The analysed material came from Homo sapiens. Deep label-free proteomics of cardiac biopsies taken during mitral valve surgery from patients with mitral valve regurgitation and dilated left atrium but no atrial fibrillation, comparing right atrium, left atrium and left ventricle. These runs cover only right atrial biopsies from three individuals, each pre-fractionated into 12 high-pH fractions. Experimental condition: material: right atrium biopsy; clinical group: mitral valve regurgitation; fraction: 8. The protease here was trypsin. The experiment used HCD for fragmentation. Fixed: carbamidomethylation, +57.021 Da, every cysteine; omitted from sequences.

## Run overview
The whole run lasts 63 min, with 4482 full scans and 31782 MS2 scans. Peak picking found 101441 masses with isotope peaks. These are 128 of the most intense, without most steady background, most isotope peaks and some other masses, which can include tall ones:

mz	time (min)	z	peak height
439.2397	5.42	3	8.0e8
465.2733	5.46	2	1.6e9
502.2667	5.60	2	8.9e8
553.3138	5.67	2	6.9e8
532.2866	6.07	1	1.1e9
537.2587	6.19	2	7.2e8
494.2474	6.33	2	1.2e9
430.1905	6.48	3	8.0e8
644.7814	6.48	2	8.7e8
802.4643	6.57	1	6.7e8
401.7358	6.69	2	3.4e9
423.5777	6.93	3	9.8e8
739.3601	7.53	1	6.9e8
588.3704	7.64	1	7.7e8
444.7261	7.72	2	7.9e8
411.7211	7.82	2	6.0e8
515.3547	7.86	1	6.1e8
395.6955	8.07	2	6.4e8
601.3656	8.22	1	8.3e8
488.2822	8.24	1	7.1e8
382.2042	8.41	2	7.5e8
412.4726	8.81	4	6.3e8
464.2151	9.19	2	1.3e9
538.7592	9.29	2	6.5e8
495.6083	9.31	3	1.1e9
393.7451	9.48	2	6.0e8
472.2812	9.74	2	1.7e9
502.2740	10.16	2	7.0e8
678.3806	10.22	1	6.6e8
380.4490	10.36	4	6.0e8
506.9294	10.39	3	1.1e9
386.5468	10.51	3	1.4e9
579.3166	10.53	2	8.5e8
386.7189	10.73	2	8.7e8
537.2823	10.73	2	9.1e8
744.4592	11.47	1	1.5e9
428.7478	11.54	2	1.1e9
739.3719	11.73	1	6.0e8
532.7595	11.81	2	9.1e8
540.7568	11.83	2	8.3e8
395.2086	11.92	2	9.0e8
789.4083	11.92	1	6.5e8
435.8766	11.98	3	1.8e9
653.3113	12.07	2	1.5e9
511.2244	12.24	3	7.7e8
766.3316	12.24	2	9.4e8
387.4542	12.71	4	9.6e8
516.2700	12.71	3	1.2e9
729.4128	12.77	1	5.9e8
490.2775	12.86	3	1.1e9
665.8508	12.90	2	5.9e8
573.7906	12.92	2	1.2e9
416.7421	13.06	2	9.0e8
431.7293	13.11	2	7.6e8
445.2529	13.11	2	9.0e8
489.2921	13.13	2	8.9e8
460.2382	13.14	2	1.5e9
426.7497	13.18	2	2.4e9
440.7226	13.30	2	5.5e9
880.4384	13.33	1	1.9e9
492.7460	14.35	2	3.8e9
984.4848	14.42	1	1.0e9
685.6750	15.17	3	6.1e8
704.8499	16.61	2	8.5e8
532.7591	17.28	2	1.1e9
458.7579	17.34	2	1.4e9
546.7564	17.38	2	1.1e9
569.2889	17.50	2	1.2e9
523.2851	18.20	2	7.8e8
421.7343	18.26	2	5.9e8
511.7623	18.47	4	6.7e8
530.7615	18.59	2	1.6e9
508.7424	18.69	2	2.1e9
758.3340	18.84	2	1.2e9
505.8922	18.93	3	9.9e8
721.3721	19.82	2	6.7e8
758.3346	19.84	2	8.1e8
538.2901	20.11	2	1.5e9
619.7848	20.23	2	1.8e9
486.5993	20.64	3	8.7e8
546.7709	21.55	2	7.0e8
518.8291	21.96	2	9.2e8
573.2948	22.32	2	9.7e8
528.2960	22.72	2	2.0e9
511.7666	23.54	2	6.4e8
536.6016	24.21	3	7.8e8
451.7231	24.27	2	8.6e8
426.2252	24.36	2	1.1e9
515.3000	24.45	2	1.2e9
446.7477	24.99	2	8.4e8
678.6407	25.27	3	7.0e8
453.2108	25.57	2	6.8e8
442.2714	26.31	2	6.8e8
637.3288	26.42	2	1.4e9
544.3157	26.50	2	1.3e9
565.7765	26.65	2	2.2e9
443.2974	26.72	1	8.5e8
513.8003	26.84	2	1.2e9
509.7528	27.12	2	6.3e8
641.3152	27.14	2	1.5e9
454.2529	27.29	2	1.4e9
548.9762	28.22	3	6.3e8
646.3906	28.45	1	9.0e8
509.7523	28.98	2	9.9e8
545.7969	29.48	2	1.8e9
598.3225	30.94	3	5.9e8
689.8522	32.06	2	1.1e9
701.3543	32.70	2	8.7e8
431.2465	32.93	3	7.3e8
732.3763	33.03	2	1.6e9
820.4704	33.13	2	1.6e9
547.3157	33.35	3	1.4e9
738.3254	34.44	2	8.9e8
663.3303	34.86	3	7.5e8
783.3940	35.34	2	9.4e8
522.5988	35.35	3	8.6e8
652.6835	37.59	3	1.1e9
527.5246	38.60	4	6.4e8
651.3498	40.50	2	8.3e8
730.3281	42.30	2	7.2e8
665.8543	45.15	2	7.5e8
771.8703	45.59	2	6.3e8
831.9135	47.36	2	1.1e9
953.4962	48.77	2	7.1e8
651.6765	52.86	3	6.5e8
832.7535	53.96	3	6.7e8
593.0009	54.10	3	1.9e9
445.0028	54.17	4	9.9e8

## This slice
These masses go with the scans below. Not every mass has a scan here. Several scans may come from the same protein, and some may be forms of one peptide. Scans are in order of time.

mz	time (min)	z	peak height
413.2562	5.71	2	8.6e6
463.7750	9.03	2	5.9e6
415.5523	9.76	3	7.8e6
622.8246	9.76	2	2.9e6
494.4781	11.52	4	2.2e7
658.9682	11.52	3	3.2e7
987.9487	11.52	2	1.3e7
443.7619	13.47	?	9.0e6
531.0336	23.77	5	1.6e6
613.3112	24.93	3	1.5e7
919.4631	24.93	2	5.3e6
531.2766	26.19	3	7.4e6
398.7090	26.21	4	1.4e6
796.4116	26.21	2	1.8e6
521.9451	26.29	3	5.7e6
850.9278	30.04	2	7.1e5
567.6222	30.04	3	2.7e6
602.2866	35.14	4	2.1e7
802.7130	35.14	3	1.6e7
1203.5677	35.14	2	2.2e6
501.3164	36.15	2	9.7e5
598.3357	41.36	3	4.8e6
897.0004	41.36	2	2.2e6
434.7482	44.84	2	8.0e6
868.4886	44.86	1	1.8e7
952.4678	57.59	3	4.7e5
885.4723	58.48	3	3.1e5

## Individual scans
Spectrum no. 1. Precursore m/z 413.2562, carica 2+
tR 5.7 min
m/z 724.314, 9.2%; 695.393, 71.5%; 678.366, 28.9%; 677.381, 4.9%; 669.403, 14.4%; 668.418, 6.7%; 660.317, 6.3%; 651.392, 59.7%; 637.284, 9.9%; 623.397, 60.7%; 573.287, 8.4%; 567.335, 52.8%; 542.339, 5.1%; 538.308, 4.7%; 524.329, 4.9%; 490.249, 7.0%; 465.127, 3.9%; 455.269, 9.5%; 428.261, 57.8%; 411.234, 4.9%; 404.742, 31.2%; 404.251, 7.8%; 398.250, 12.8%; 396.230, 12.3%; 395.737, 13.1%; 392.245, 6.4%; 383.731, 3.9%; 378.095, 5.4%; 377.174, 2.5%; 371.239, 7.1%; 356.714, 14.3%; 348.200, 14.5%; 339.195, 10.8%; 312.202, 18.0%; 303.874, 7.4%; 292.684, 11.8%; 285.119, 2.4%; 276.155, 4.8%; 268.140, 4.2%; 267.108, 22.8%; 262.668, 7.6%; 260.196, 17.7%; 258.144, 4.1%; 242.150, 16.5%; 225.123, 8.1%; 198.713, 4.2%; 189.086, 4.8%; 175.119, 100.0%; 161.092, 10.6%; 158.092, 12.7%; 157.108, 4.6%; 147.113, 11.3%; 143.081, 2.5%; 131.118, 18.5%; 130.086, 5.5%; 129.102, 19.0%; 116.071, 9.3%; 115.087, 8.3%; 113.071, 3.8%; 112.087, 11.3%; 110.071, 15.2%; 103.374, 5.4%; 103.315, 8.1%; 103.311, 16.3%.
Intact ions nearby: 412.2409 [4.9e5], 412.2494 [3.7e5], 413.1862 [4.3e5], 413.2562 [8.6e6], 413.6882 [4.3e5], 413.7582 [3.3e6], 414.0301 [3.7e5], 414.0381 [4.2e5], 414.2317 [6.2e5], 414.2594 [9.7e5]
Annotation: y(1) +R (175.119) | y(3) +PV (371.239) | y(4) +G (428.261) | y(5)++ +R (292.684) | y(6)++ +Q (356.714) | b(2) +IQ (242.150) | b(3) +R (398.250) | b(4) +G (455.269) | b(6) +PV (651.392) | y(1)-H2O (157.108) | y(1)-NH3 (158.092) | y(4)-NH3 (411.234) | y(5)-NH3 (567.335) | y(6)-NH3 (695.393) | y(6)-NH3++ (348.200) | b(2)-NH3 (225.123) | a(6) (623.397) | p-H2O++ (404.251) | p-NH3++ (404.742) | immonium R-NH3 (112.087)
Leading candidate: IQRGPVR, probability 90%; LQRGPVR, probability 10%
I/L variants: identical fragment masses.
Protein: Small ribosomal subunit protein eS17 (RPS17, P08708) (or a close relative)

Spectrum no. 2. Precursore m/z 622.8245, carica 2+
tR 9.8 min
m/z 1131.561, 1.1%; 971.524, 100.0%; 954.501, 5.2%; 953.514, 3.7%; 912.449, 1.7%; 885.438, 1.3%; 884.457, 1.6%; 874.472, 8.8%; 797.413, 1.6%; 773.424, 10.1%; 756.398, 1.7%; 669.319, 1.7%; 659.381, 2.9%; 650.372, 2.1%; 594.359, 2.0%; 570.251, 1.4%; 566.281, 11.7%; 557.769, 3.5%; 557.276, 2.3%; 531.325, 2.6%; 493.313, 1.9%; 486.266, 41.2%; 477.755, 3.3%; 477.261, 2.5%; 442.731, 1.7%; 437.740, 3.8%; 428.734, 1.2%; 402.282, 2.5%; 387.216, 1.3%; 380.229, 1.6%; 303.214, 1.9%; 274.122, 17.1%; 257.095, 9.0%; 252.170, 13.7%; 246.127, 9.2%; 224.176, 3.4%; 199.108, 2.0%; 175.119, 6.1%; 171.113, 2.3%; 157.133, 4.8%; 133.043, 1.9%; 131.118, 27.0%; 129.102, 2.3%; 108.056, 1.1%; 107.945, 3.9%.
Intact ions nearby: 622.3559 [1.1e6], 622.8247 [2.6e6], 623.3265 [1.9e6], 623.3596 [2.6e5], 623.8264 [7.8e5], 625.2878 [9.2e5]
Annotation: y(1) +R (175.119) | y(2) +K (303.214) | y(3) +V (402.282) | y(4) +E (531.325) | y(5) +Q (659.381) | y(6) +N (773.424) | y(6)++ (387.216) | y(7) +T (874.472) | y(7)++ (437.740) | y(8) +P (971.524) | y(8)++ (486.266) | y(9) +C (1131.561) | y(9)++ (566.281) | b(2) +LC (274.122) | y(6)-NH3 (756.398) | y(7)-H2O++ (428.734) | y(8)-H2O (953.514) | y(8)-NH3 (954.501) | y(8)-H2O++ (477.261) | y(8)-NH3++ (477.755) | y(9)-H2O++ (557.276) | y(9)-NH3++ (557.769) | a(2) (246.127) | PT-CO internal (171.113) | PT internal (199.108) | PTNQE internal (570.251) | PTNQEV internal (669.319) | immonium C(cam) (133.043)
Leading candidate: LCPTNQEVKR, probability 99%
Protein: Protein TANC1 (TANC1, Q9C0D5)

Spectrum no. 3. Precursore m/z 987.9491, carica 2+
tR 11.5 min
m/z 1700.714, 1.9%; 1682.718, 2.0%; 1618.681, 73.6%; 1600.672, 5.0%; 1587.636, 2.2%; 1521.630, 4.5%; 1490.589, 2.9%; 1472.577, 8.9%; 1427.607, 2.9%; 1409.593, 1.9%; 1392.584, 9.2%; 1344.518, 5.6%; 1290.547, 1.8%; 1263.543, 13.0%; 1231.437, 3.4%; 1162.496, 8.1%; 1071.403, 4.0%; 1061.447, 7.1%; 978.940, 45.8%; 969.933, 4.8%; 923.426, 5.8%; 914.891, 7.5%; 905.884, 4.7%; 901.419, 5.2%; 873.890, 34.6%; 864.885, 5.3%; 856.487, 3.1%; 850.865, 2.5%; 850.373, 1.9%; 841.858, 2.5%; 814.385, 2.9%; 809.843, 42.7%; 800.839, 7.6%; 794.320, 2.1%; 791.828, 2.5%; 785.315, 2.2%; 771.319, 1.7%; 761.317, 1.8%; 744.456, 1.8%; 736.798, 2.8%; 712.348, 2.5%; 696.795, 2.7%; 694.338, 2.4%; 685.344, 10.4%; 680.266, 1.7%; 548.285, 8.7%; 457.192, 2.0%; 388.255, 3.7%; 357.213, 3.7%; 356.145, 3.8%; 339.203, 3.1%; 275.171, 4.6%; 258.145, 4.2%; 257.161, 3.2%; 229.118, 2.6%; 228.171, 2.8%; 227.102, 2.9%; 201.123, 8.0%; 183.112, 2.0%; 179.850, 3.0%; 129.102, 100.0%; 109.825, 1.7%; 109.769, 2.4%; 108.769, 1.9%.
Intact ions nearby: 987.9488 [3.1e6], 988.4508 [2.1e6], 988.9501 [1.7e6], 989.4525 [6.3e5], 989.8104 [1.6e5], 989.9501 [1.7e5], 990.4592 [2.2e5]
Annotation: y(2) +QK (275.171) | y(3) +L (388.255) | y(4) +C (548.285) | y(5) +H (685.344) | y(6) +E (814.385) | y(7) +S (901.419) | y(8) +C (1061.447) | y(9) +T (1162.496) | y(10) +T (1263.543) | y(11) +E (1392.584) | y(11)++ (696.795) | y(12) +E (1521.630) | y(12)++ (761.317) | y(13) +P (1618.681) | y(13)++ (809.843) | y(14)++ +K (873.890) | y(15)++ +V (923.426) | b(2) +EV (229.118) | b(3) +K (357.213) | b(6) +PEE (712.348) | b(11) (1290.547) | b(12) +H (1427.607) | b(13) +C (1587.636) | b(13)++ (794.320) | b(14) +L (1700.714) | b(14)++ (850.865) | b(15)++ +Q (914.891) | y(1)-H2O (129.102) | y(2)-H2O (257.161) | y(2)-NH3 (258.145) | y(13)-H2O (1600.672) | y(13)-H2O++ (800.839) | y(14)-H2O++ (864.885) | b(3)-H2O (339.203) | b(6)-H2O (694.338) | b(12)-H2O (1409.593) | b(13)-H2O++ (785.315) | b(14)-H2O (1682.718) | b(14)-H2O++ (841.858) | b(15)-H2O++ (905.884) | a(2) (201.123) | p-H2O++ (978.940) | PE internal (227.102) | VK internal (228.171) | PEE internal (356.145) | PEET internal (457.192)
Leading candidate: EVKPEETTCSEHCLQK, probability 99%
Protein: Mitochondrial import inner membrane translocase subunit Tim9 (TIMM9, Q9Y5J7)

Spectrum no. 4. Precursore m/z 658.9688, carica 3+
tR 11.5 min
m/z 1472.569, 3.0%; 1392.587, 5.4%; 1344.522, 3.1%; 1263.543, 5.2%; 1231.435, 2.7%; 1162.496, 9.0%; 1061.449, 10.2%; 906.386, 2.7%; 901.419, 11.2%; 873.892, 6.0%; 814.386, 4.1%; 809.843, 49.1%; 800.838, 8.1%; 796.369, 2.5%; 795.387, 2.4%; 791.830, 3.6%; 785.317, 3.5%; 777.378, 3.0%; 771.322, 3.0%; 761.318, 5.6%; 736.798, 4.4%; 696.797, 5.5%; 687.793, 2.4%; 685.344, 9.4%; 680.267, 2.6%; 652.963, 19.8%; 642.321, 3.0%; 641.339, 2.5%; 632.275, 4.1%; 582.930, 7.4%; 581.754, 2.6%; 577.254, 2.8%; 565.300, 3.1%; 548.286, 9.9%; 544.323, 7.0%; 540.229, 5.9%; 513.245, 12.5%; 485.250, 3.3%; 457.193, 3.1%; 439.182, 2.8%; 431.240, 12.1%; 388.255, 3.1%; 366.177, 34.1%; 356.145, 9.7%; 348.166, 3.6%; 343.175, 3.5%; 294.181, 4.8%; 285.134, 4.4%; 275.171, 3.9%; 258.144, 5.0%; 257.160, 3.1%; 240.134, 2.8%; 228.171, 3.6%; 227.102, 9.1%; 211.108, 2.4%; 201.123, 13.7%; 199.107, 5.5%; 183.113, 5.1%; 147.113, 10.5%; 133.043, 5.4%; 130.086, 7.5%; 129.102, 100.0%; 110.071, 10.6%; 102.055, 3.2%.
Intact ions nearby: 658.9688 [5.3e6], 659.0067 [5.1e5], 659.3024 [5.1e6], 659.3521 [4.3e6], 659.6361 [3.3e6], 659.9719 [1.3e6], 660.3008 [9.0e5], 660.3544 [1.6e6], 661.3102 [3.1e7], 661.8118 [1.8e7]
Same neutral mass as scan 3, at another charge and at about the same time. Shared peaks include that scan's y(8), y(9), y(10), y(11), y(11)++, y(12)++, y(13)++ and y(14)++.
Annotation: y(1) +K (147.113) | y(2) +Q (275.171) | y(3) +L (388.255) | y(4) +C (548.286) | y(5) +H (685.344) | y(5)++ (343.175) | y(6) +E (814.386) | y(7) +S (901.419) | y(8) +C (1061.449) | y(9) +T (1162.496) | y(9)++ (581.754) | y(10) +T (1263.543) | y(10)++ (632.275) | y(11) +E (1392.587) | y(11)++ (696.797) | y(12)++ +E (761.318) | y(13)++ +P (809.843) | y(13)+++ (540.229) | y(14)++ +K (873.892) | y(14)+++ (582.930) | y(1)-H2O (129.102) | y(1)-NH3 (130.086) | y(2)-H2O (257.160) | y(2)-NH3 (258.144) | y(11)-H2O++ (687.793) | y(13)-H2O++ (800.838) | b(2)-H2O (211.108) | b(5)-H2O (565.300) | b(6)-NH3++ (348.166) | b(7)-H2O (795.387) | b(7)-NH3 (796.369) | b(13)-H2O++ (785.317) | b(15)-NH3++ (906.386) | a(1) (102.055) | a(2) (201.123) | p-H2O+++ (652.963) | PE-CO internal (199.107) | PE internal (227.102) | VK internal (228.171) | PEE internal (356.145) | PEET internal (457.193) | immonium H (110.071) | immonium C(cam) (133.043)
Leading candidate: EVKPEETTCSEHCLQK, probability 99%
Protein: Mitochondrial import inner membrane translocase subunit Tim9 (TIMM9, Q9Y5J7)

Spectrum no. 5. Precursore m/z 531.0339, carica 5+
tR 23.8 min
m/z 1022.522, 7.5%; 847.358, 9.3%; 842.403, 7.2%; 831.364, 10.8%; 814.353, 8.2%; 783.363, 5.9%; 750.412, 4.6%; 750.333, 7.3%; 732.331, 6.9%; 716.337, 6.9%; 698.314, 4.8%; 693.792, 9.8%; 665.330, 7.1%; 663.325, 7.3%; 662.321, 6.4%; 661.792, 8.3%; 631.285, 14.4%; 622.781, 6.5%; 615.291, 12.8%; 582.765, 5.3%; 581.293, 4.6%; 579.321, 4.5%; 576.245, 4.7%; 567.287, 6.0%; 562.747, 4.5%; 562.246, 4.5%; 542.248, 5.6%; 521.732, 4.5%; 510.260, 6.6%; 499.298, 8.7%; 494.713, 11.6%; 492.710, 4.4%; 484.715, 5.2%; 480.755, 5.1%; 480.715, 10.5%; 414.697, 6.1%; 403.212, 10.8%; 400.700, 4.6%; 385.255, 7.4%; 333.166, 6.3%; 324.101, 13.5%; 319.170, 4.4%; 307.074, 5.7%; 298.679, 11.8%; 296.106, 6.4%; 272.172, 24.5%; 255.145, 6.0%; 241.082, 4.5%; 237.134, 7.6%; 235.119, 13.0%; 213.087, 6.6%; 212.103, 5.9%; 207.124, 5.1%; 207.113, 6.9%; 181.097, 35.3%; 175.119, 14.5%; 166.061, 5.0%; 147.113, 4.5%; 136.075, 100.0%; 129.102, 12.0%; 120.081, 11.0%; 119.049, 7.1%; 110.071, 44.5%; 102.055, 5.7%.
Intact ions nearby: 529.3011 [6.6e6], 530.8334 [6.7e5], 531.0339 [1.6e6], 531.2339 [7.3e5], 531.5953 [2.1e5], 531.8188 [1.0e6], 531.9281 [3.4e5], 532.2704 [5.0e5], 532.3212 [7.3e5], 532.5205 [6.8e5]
Annotation: y(1) +R (175.119) | y(2) +P (272.172) | y(3) +M (403.212) | y(5) +PD (615.291) | y(6) +T (716.337) | y(7) +D (831.364) | y(8)++ +H (484.715) | y(12)++ (693.792) | y(13)++ +L (750.333) | y(18)+++ (698.314) | b(2) +YC (324.101) | b(8)++ (494.713) | b(9)++ +Y (576.245) | y(2)-NH3 (255.145) | y(12)-CH4SO++ (661.792) | a(2) (296.106) | PH-CO internal (207.124) | PD internal (213.087) | PH internal (235.119) | HV internal (237.134) | PHHVGH internal (665.330) | immonium H (110.071) | immonium Y (136.075)
Leading candidate: YCPHHVGHYLGM[Oxidation]DVHDTPDMPR picked at isotope +1, probability 80%; YCPHHVGHYLGMDVHDTP[Oxidation]DMPR picked at isotope +1, probability 5%; YCPHHVGHYLGMDVH[Oxidation]DTPDMPR picked at isotope +1, probability 5%; YCPHHVGHYLGMDVHDTPDM[Oxidation]PR picked at isotope +1, probability 5%
Same sequence; the site is what is uncertain.
Protein: Xaa-Pro aminopeptidase 3 (XPNPEP3, Q9NQH7)

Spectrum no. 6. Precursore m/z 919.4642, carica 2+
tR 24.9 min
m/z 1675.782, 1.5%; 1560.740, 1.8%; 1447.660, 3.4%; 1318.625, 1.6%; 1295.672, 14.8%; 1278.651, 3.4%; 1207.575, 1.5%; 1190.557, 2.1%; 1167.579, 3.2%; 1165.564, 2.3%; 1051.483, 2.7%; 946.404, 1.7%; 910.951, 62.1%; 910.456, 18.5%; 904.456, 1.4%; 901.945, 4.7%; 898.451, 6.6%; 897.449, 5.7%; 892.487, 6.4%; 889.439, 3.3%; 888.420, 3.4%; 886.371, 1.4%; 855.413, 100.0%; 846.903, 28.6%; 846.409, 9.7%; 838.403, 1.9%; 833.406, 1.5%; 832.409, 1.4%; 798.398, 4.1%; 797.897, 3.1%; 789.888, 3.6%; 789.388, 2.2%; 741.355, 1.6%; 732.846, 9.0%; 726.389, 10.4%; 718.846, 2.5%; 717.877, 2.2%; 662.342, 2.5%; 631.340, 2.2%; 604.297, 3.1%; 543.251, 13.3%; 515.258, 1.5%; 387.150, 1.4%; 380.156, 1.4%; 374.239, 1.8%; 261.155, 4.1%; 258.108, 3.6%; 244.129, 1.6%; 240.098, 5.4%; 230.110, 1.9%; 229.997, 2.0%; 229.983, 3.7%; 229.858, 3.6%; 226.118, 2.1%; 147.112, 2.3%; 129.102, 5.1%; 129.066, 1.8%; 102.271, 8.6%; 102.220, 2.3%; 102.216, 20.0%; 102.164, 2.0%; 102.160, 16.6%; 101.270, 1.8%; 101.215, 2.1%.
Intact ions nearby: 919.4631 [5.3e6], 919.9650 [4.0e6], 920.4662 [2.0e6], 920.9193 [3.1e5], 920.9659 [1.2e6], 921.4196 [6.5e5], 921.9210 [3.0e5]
Annotation: y(1) +K (147.112) | y(2) +N (261.155) | y(3) +L (374.239) | y(5) +QE (631.340) | y(10) (1295.672) | y(11)++ +R (726.389) | b(2) +[Acetyl]-SQ (258.108) | b(3) +E (387.150) | b(4) +R (543.251) | b(6) +PT (741.355) | b(7) +F (888.420) | b(8) +Y (1051.483) | b(9) +R (1207.575) | b(9)++ (604.297) | b(11)++ +QE (732.846) | b(12)++ +L (789.388) | b(13)++ +N (846.409) | y(1)-H2O (129.102) | y(2)-NH3 (244.129) | y(10)-NH3 (1278.651) | y(11)-NH3++ (717.877) | b(2)-H2O (240.098) | b(9)-NH3 (1190.557) | b(10)-NH3 (1318.625) | b(11)-NH3 (1447.660) | b(12)-NH3 (1560.740) | a(4) (515.258) | p-H2O++ (910.456) | p-NH3++ (910.951) | b(12)++ isotope (789.888)
Leading candidate: [Acetyl]-SQERPTFYRQELNK, probability 99%
Protein: Mitogen-activated protein kinase 14 (MAPK14, Q16539)

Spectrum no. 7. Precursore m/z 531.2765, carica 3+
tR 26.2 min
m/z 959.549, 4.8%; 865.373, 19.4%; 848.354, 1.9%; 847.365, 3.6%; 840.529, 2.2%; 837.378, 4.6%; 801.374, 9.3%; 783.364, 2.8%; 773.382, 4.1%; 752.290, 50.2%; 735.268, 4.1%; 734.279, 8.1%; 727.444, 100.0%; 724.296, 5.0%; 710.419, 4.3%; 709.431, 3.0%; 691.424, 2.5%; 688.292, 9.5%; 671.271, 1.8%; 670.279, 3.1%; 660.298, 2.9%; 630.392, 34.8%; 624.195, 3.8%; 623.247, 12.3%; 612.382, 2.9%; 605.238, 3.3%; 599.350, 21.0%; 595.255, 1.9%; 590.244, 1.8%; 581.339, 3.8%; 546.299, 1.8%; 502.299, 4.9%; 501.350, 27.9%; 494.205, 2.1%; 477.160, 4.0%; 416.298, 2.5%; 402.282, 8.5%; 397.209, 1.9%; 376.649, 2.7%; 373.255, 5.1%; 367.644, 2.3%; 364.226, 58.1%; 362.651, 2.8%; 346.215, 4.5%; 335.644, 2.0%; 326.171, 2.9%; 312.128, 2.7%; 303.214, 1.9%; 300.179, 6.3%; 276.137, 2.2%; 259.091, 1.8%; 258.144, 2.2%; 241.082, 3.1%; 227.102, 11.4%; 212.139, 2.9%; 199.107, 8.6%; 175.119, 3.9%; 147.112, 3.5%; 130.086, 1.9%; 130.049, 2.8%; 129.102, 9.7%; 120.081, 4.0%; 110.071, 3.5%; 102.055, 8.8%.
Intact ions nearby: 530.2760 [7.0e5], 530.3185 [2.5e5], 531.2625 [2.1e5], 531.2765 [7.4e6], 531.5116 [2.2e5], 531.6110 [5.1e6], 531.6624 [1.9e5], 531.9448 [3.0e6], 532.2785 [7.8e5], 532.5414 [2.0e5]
Annotation: y(1) +K (147.112) | y(2) +R (303.214) | y(3) +V (402.282) | y(4) +V (501.350) | y(5) +E (630.392) | y(6) +P (727.444) | y(6)++ (364.226) | y(7) +L (840.529) | b(2) +KM[Oxidation] (276.137) | b(3) +W[Dioxidation] (494.205) | b(4) +E (623.247) | b(4)++ (312.128) | b(5) +E (752.290) | b(5)++ (376.649) | b(6) +L (865.373) | y(1)-H2O (129.102) | y(1)-NH3 (130.086) | y(5)-H2O (612.382) | y(6)-H2O (709.431) | y(6)-NH3 (710.419) | b(2)-CH4SO (212.139) | b(4)-H2O (605.238) | b(5)-CH4SO (688.292) | b(5)-H2O (734.279) | b(5)-NH3 (735.268) | b(5)-H2O++ (367.644) | b(6)-CH4SO (801.374) | b(6)-H2O (847.365) | b(6)-NH3 (848.354) | a(4) (595.255) | a(5) (724.296) | a(6) (837.378) | PE-CO internal (199.107) | PE internal (227.102) | EE-H2O internal (241.082) | EE internal (259.091) | PEV internal (326.171) | W[Dioxidation]EE internal (477.160) | PEVVR internal (581.339) | W[Dioxidation]EEL internal (590.244) | M[Oxidation]W[Dioxidation]EE internal (624.195) | immonium E (102.055)
Leading candidate: KM[Oxidation]W[Dioxidation]EELPEVVRK, probability 90%
Protein: D-beta-hydroxybutyrate dehydrogenase, mitochondrial (BDH1, Q02338)

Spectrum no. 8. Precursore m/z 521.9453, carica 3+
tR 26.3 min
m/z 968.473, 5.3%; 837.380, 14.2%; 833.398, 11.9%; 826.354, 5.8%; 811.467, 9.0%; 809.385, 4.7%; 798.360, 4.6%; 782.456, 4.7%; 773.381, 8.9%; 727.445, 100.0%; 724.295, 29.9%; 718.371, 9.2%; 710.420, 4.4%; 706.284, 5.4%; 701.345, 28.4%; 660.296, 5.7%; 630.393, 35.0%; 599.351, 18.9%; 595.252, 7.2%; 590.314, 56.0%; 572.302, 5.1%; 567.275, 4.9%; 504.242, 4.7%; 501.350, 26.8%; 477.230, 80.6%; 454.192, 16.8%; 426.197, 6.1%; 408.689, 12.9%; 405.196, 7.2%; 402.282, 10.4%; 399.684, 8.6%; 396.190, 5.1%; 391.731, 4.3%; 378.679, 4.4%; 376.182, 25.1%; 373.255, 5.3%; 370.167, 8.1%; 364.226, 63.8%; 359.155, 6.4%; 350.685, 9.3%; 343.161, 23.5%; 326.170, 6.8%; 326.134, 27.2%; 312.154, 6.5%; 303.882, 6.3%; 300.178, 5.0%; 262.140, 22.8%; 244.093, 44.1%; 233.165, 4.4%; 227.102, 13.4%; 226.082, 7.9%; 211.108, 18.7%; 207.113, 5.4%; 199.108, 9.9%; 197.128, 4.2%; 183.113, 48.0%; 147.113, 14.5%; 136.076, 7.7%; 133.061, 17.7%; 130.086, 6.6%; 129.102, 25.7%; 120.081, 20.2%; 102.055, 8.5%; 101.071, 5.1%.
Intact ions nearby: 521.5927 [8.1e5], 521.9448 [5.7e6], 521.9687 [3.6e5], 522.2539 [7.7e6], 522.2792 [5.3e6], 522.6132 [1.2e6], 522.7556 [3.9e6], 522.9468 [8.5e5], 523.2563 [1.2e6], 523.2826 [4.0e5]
Compared with scan 7, this peptide measures about 27.99 Da lighter. Shared peaks include scan 7's y(1), y(3), y(4), y(5), y(6) and y(6)++. Shifted by that mass: that scan's b(4) to 595.252, b(5) to 724.295, b(6) to 837.380.
Annotation: y(1) +K (147.113) | y(3) +VR (402.282) | y(4) +V (501.350) | y(5) +E (630.393) | y(6) +P (727.445) | y(6)++ (364.226) | y(11)++ (718.371) | b(4) (595.252) | b(5) +E (724.295) | b(6) +L (837.380) | y(1)-H2O (129.102) | y(1)-NH3 (130.086) | y(6)-NH3 (710.420) | b(5)-CH4SO (660.296) | b(5)-H2O (706.284) | b(6)-CH4SO (773.381) | a(6) (809.385) | PEV internal (326.170) | immonium E (102.055)
Leading candidate: KM[Oxidation]W[Trp->Kynurenin]EELPEVVRK, probability 85%
Protein: D-beta-hydroxybutyrate dehydrogenase, mitochondrial (BDH1, Q02338)

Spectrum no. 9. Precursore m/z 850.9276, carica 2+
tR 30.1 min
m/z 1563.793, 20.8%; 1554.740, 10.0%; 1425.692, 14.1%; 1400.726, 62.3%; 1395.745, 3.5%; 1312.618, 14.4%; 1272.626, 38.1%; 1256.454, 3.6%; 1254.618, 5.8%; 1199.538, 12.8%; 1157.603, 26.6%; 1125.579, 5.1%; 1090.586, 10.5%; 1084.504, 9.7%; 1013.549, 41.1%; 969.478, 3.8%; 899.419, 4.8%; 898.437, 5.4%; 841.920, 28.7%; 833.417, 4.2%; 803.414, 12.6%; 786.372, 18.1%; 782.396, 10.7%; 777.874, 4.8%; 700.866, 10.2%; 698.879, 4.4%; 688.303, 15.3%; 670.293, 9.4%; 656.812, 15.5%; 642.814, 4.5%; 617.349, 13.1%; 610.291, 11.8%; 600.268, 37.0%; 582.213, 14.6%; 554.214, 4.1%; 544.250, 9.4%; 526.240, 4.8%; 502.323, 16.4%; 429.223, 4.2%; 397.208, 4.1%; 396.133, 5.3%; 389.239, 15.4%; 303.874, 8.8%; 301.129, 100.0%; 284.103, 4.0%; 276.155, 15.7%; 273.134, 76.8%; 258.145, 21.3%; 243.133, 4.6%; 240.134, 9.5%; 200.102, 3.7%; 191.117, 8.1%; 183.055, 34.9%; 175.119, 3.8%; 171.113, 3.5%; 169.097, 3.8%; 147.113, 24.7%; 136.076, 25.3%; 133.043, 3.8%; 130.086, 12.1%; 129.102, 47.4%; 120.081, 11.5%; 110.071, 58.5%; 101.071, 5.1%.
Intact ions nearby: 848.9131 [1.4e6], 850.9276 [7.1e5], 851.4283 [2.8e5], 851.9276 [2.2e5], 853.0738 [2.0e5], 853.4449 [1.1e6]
Annotation: y(1) +K (147.113) | y(2) +E (276.155) | y(3) +L (389.239) | y(4) +L (502.323) | y(5) +D (617.349) | y(7) +AD (803.414) | y(9) +PI (1013.549) | y(11) +GS (1157.603) | y(12) +D (1272.626) | y(13) +K (1400.726) | y(13)++ (700.866) | y(14) +Y (1563.793) | y(14)++ (782.396) | b(2) +HY (301.129) | b(3) +K (429.223) | b(4) +D (544.250) | b(6) +GS (688.303) | b(8) +PI (898.437) | b(9) +A (969.478) | b(10) +D (1084.504) | b(11) +D (1199.538) | b(11)++ (600.268) | b(12) +L (1312.618) | b(12)++ (656.812) | b(13) +L (1425.692) | b(14) +E (1554.740) | b(14)++ (777.874) | y(1)-H2O (129.102) | y(1)-NH3 (130.086) | y(2)-H2O (258.145) | y(12)-H2O (1254.618) | b(4)-H2O (526.240) | b(6)-H2O (670.293) | a(2) (273.134) | p-H2O++ (841.920) | LE internal (243.133) | PIAD internal (397.208) | immonium H (110.071) | immonium Y (136.076)
Leading candidate: HYKDGSPIADDLLEK, probability 99%
Protein: Neurolysin, mitochondrial (NLN, Q9BYT8)

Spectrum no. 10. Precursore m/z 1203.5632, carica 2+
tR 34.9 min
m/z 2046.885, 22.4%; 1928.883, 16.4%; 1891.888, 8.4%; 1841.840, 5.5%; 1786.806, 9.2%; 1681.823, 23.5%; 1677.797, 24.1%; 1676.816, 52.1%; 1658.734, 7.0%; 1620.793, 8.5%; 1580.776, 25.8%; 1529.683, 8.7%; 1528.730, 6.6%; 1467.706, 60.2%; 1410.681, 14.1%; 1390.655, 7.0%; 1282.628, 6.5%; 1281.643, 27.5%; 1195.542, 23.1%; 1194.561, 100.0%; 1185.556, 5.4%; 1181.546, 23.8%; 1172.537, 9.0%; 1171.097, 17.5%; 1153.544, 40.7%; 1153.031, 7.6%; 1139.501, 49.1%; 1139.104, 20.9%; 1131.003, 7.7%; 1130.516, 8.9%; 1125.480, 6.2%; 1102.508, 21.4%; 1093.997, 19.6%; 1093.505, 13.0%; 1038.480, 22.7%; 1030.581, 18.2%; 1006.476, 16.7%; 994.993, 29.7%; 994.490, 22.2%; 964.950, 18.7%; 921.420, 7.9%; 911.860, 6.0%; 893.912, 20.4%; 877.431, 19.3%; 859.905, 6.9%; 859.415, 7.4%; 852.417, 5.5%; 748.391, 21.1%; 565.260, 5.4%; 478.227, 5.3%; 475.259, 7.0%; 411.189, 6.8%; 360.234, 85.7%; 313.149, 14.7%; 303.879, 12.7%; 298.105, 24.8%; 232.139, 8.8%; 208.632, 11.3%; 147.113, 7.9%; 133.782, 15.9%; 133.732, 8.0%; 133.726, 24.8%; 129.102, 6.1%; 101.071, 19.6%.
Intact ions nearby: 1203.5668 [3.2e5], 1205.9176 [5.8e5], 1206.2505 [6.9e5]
Annotation: y(1) +K (147.113) | y(3) +GR (360.234) | y(4) +D (475.259) | y(7) +TTA (748.391) | y(8) +E (877.431) | y(9) +E (1006.476) | y(10) +F (1153.544) | y(11) +K (1281.643) | y(12) +E (1410.681) | y(13) +G (1467.706) | y(14) +L (1580.776) | y(15) +T (1681.823) | y(16) +C (1841.840) | y(17) +S (1928.883) | y(17)++ (964.950) | y(18)++ +F (1038.480) | y(19)++ +Q (1102.508) | y(20)++ +T (1153.031) | b(4) (478.227) | b(5) +S (565.260) | b(10) (1125.480) | b(13) +KFE (1529.683) | b(14) +E (1658.734) | b(18) (2046.885) | b(20)++ +GR (1130.516) | y(1)-H2O (129.102) | y(8)-H2O (859.415) | y(19)-H2O++ (1093.505) | y(19)-NH3++ (1093.997) | b(3)-H2O (313.149) | b(8)-H2O (921.420) | p-H2O++ (1194.561) | immonium Q (101.071)
Leading candidate: TTQFSCTLGEKFEETTADGRK, probability 99%
Protein: Fatty acid-binding protein 5 (FABP5, Q01469)

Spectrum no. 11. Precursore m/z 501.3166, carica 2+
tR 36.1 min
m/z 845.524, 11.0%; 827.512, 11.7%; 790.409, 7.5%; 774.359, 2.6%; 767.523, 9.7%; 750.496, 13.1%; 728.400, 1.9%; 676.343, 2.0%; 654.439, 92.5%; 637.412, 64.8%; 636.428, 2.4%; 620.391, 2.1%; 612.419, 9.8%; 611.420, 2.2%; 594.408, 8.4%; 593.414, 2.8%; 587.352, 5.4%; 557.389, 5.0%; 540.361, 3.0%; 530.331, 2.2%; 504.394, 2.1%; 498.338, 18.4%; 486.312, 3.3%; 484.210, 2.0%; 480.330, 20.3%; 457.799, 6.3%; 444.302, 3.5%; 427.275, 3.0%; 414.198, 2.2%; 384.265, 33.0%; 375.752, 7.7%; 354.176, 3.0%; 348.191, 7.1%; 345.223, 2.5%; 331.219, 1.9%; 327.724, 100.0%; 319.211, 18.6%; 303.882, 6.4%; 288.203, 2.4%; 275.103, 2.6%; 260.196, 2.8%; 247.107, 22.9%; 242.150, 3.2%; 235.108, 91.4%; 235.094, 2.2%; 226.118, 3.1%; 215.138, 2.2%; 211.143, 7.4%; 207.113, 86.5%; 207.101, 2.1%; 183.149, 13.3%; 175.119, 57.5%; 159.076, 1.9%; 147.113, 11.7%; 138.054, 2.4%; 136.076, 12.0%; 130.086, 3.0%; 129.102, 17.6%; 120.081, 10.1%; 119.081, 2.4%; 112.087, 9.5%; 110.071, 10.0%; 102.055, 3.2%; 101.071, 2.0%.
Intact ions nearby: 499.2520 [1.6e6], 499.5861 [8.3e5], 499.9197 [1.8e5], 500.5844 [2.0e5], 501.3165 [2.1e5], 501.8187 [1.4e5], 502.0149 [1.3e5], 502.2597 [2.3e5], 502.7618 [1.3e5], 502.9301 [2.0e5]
Annotation: y(1) +R (175.119) | y(2) +R (331.219) | y(3) +I (444.302) | y(4) +L (557.389) | y(5) +P (654.439) | y(5)++ (327.724) | y(6) +L (767.523) | y(6)++ (384.265) | y(7)++ +F (457.799) | b(2) +SF (235.108) | b(3) +L (348.191) | b(7) (827.512) | y(3)-NH3 (427.275) | y(4)-NH3 (540.361) | y(5)-NH3 (637.412) | y(5)-NH3++ (319.211) | y(6)-NH3 (750.496) | y(6)-NH3++ (375.752) | a(2) (207.113) | LP-CO internal (183.149) | LP internal (211.143) | PLIR internal (480.330) | immonium R-NH3 (112.087) | immonium F (120.081)
Leading candidate: SFLPLIRR, probability 99%
Protein: D-beta-hydroxybutyrate dehydrogenase, mitochondrial (BDH1, Q02338)

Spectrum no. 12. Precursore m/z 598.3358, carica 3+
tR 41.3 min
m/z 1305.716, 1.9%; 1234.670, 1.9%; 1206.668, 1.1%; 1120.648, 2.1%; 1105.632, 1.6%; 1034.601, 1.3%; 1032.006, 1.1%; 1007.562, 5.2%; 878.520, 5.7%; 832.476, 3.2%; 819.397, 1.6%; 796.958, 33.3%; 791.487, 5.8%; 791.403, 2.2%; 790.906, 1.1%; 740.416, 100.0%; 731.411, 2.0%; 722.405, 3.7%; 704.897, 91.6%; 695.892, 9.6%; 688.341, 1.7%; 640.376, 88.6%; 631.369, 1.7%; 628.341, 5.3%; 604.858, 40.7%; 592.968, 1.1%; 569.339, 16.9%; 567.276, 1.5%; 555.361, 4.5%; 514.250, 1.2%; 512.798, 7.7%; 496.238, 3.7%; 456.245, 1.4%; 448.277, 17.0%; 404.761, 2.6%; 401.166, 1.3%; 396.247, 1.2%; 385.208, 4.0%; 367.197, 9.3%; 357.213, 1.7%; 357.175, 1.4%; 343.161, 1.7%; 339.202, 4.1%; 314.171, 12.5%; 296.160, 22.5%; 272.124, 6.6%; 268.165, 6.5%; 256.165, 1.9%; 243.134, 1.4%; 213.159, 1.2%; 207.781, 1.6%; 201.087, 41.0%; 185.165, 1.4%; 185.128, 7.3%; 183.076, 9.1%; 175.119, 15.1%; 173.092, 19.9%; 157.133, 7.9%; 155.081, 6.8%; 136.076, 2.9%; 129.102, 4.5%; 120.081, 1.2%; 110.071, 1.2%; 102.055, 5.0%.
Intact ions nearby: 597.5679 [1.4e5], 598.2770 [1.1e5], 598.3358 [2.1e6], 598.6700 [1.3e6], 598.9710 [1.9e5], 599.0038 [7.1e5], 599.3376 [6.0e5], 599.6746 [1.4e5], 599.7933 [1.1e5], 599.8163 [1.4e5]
Annotation: y(1) +R (175.119) | y(5) (555.361) | y(7)++ +PR (404.761) | y(8)++ +S (448.277) | y(9)++ +E (512.798) | y(10)++ +L (569.339) | y(11)++ +A (604.858) | y(12)++ +A (640.376) | y(13)++ +E (704.897) | y(14)++ +A (740.416) | y(15)++ +L (796.958) | y(16)++ +A (832.476) | b(2) +EA (201.087) | b(3) +L (314.171) | b(4) +A (385.208) | b(5) +E (514.250) | y(7)-NH3 (791.487) | y(7)-NH3++ (396.247) | y(8)-NH3 (878.520) | y(9)-NH3 (1007.562) | y(10)-NH3 (1120.648) | y(12)-H2O++ (631.369) | y(13)-H2O++ (695.892) | y(14)-H2O++ (731.411) | b(2)-H2O (183.076) | b(3)-H2O (296.160) | b(4)-H2O (367.197) | b(5)-H2O (496.238) | b(6)-H2O (567.276) | a(1) (102.055) | a(2) (173.092) | a(4) (357.213) | AL-CO internal (157.133) | AL internal (185.128) | LV-CO internal (185.165) | LV internal (213.159) | LE internal (243.134) | ALA internal (256.165) | AEA internal (272.124) | AEAA internal (343.161)
Leading candidate: EALAEAALESPRPALVR, probability 99%
Protein: Na(+)/H(+) exchange regulatory cofactor NHE-RF1 (NHERF1, O14745)

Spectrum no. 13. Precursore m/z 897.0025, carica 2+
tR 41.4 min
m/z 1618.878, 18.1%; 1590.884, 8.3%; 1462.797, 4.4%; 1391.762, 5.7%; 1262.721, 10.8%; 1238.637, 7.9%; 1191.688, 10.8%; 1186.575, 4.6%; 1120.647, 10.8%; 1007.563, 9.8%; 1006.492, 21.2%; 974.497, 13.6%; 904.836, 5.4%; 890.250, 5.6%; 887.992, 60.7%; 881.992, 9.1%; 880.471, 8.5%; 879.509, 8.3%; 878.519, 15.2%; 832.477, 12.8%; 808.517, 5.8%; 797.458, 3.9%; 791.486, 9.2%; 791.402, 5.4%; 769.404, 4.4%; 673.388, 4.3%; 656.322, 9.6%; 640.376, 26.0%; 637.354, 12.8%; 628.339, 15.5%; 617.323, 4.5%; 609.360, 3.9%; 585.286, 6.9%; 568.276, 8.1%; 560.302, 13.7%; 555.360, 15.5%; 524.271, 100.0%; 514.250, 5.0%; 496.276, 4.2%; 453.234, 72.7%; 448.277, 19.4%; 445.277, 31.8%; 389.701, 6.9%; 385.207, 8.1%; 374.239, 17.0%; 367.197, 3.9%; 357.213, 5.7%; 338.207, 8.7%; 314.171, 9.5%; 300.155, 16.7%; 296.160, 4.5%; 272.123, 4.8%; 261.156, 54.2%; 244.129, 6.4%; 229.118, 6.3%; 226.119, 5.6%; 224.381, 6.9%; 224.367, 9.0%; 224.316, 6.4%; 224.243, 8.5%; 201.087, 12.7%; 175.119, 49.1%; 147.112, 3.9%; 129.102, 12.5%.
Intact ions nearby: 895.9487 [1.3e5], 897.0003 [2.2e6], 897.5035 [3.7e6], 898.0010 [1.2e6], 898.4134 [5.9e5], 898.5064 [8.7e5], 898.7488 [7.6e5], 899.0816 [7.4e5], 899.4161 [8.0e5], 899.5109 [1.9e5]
Same neutral mass as scan 12, in a different charge state and at about the same time. The peaks in common include scan 12's b(3), b(4), b(5), y(1), y(5), y(8)++, y(12)++ and y(16)++.
Annotation: y(1) +R (175.119) | y(5) (555.360) | y(7) +PR (808.517) | y(8)++ +S (448.277) | y(12)++ (640.376) | y(16)++ (832.477) | b(2) +EA (201.087) | b(3) +L (314.171) | b(4) +A (385.207) | b(5) +E (514.250) | b(6) +A (585.286) | b(7) +A (656.322) | b(8) +L (769.404) | b(12) (1238.637) | b(16) (1618.878) | y(7)-NH3 (791.486) | y(8)-NH3 (878.519) | y(9)-NH3 (1007.563) | y(10)-NH3 (1120.647) | y(11)-NH3 (1191.688) | y(12)-NH3 (1262.721) | y(13)-NH3 (1391.762) | y(14)-NH3 (1462.797) | b(3)-H2O (296.160) | b(4)-H2O (367.197) | a(4) (357.213) | a(16) (1590.884) | p-H2O++ (887.992) | AEA internal (272.123)
Leading candidate: EALAEAALESPRPALVR, probability 99%
Protein: Na(+)/H(+) exchange regulatory cofactor NHE-RF1 (NHERF1, O14745)

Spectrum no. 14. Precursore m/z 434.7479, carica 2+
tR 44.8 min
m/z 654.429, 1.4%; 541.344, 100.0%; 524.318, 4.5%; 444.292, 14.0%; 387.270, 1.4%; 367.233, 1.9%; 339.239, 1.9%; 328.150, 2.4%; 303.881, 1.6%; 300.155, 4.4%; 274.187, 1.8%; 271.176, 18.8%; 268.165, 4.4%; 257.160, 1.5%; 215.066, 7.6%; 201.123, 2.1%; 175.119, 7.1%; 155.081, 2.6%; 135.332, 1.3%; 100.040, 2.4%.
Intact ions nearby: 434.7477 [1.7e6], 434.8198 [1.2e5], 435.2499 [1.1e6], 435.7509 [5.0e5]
Annotation: y(1) +R (175.119) | y(2) +V (274.187) | y(3) +L (387.270) | y(4) +G (444.292) | y(5) +P (541.344) | y(5)++ (271.176) | y(6) +L (654.429) | b(1) +[Acetyl]-G (100.040) | b(2) +D (215.066) | b(3) +L (328.150) | y(2)-NH3 (257.160) | y(5)-NH3 (524.318) | a(3) (300.155) | PG internal (155.081) | LPG internal (268.165) | PGLV internal (367.233)
Leading candidate: [Acetyl]-GDLPGLVR, probability 99%
Protein: CB1 cannabinoid receptor-interacting protein 1 (CNRIP1, Q96F85)

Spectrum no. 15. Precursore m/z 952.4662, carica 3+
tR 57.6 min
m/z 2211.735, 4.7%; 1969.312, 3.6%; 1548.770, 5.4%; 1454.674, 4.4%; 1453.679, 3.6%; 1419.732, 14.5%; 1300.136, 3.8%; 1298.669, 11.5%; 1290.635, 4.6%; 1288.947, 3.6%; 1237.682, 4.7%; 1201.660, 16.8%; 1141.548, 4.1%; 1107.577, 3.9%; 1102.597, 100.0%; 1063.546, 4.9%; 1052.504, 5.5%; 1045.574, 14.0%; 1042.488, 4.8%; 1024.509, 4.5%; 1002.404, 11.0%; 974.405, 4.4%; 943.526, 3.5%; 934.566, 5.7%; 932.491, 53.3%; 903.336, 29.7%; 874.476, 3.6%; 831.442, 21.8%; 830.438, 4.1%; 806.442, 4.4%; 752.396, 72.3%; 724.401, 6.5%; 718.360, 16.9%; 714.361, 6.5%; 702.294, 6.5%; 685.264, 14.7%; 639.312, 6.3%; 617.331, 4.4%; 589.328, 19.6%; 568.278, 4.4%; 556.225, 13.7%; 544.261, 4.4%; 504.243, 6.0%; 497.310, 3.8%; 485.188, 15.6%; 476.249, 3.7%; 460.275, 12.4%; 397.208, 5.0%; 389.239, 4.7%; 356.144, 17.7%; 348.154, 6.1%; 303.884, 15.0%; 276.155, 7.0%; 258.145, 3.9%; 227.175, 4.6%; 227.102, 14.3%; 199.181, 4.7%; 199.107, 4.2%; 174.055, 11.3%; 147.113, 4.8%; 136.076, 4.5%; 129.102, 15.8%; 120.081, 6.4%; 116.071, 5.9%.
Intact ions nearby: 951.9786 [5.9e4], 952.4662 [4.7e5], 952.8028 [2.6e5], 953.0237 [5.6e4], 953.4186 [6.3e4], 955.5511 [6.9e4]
Annotation: y(1) +K (147.113) | y(2) +E (276.155) | y(3) +I (389.239) | y(4) +A (460.275) | y(6) +EE (718.360) | y(7) +L (831.442) | y(8) +T (932.491) | y(9) +L (1045.574) | y(10) +G (1102.597) | y(11) +V (1201.660) | y(12) +W[Dioxidation] (1419.732) | y(13) +E (1548.770) | y(18)++ (1052.504) | b(4) (568.278) | b(5) +A (639.312) | b(6) +I (752.396) | y(1)-H2O (129.102) | y(2)-H2O (258.145) | a(6) (724.401) | PE-CO internal (199.107) | PE internal (227.102) | EFA internal (348.154) | PEE internal (356.144) | KEFA internal (476.249) | PEEE internal (485.188) | PEEEA internal (556.225) | PEEEAE internal (685.264) | immonium F (120.081) | immonium Y (136.076)
Leading candidate: YKEFAIPEEEAEW[Dioxidation]VGLTLEEAIEK, probability 90%
Protein: Large ribosomal subunit protein bL28m (MRPL28, Q13084)

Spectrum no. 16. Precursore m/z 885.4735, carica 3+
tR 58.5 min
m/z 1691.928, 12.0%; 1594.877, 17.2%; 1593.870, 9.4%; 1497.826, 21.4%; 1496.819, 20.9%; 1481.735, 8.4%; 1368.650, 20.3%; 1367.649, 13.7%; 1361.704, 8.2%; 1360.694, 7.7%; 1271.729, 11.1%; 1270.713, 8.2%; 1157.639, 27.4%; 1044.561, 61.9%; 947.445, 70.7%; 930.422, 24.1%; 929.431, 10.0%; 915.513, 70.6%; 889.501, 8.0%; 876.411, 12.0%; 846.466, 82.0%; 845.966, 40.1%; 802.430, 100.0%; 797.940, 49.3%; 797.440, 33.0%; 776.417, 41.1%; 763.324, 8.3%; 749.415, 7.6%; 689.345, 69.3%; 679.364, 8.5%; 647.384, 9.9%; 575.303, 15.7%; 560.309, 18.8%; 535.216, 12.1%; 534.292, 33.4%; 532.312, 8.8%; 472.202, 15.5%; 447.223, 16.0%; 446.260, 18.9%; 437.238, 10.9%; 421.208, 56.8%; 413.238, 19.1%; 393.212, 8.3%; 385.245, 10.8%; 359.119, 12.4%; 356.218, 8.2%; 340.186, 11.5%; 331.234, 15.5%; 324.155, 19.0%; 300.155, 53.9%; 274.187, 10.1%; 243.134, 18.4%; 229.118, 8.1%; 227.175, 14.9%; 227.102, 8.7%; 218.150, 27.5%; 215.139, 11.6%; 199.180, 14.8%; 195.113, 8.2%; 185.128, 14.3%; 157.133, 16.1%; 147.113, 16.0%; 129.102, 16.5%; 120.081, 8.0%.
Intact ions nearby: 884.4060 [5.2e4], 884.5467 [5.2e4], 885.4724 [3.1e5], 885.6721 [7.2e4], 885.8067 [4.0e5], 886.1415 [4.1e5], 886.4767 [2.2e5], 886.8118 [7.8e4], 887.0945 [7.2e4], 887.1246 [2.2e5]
Annotation: no assignments
Leading candidate: none found

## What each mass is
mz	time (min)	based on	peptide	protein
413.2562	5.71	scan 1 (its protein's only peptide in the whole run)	IQRGPVR	RPS17 (or a close relative) (rests on one peptide)
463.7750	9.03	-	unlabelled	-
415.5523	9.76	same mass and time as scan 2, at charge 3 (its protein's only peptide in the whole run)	LCPTNQEVKR	TANC1 (rests on one peptide)
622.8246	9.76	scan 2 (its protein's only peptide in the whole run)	LCPTNQEVKR	TANC1 (rests on one peptide)
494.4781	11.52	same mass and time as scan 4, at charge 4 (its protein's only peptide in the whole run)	EVKPEETTCSEHCLQK	TIMM9 (rests on one peptide)
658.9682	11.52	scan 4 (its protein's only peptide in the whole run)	EVKPEETTCSEHCLQK	TIMM9 (rests on one peptide)
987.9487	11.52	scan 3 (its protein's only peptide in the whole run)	EVKPEETTCSEHCLQK	TIMM9 (rests on one peptide)
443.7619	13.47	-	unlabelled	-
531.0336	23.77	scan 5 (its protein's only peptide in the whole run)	YCPHHVGHYLGM[Oxidation]DVHDTPDMPR picked at isotope +1 (site uncertain)	XPNPEP3 (rests on one peptide)
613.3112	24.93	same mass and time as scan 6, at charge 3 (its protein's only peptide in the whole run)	[Acetyl]-SQERPTFYRQELNK	MAPK14 (rests on one peptide)
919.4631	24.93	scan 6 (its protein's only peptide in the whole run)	[Acetyl]-SQERPTFYRQELNK	MAPK14 (rests on one peptide)
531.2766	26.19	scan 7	KM[Oxidation]W[Dioxidation]EELPEVVRK	BDH1
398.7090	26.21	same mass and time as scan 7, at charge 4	KM[Oxidation]W[Dioxidation]EELPEVVRK	BDH1
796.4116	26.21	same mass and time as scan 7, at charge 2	KM[Oxidation]W[Dioxidation]EELPEVVRK	BDH1
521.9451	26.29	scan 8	KM[Oxidation]W[Trp->Kynurenin]EELPEVVRK	BDH1
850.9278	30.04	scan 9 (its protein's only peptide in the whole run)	HYKDGSPIADDLLEK	NLN (rests on one peptide)
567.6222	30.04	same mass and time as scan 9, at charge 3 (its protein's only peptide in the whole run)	HYKDGSPIADDLLEK	NLN (rests on one peptide)
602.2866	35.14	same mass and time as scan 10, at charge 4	TTQFSCTLGEKFEETTADGRK	FABP5
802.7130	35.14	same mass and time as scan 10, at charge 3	TTQFSCTLGEKFEETTADGRK	FABP5
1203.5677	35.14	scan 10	TTQFSCTLGEKFEETTADGRK	FABP5
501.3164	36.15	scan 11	SFLPLIRR	BDH1
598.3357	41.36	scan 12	EALAEAALESPRPALVR	NHERF1
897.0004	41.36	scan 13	EALAEAALESPRPALVR	NHERF1
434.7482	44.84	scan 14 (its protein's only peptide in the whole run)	[Acetyl]-GDLPGLVR	CNRIP1 (rests on one peptide)
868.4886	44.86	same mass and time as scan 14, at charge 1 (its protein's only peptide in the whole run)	[Acetyl]-GDLPGLVR	CNRIP1 (rests on one peptide)
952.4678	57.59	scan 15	YKEFAIPEEEAEW[Dioxidation]VGLTLEEAIEK	MRPL28
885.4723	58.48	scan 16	unlabelled	-

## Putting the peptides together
- Scans 7, 8 and 11: 2 peptides of D-beta-hydroxybutyrate dehydrogenase, mitochondrial (BDH1, Q02338). These scans cover residues 178-185 and 259-270 of its 343 residues.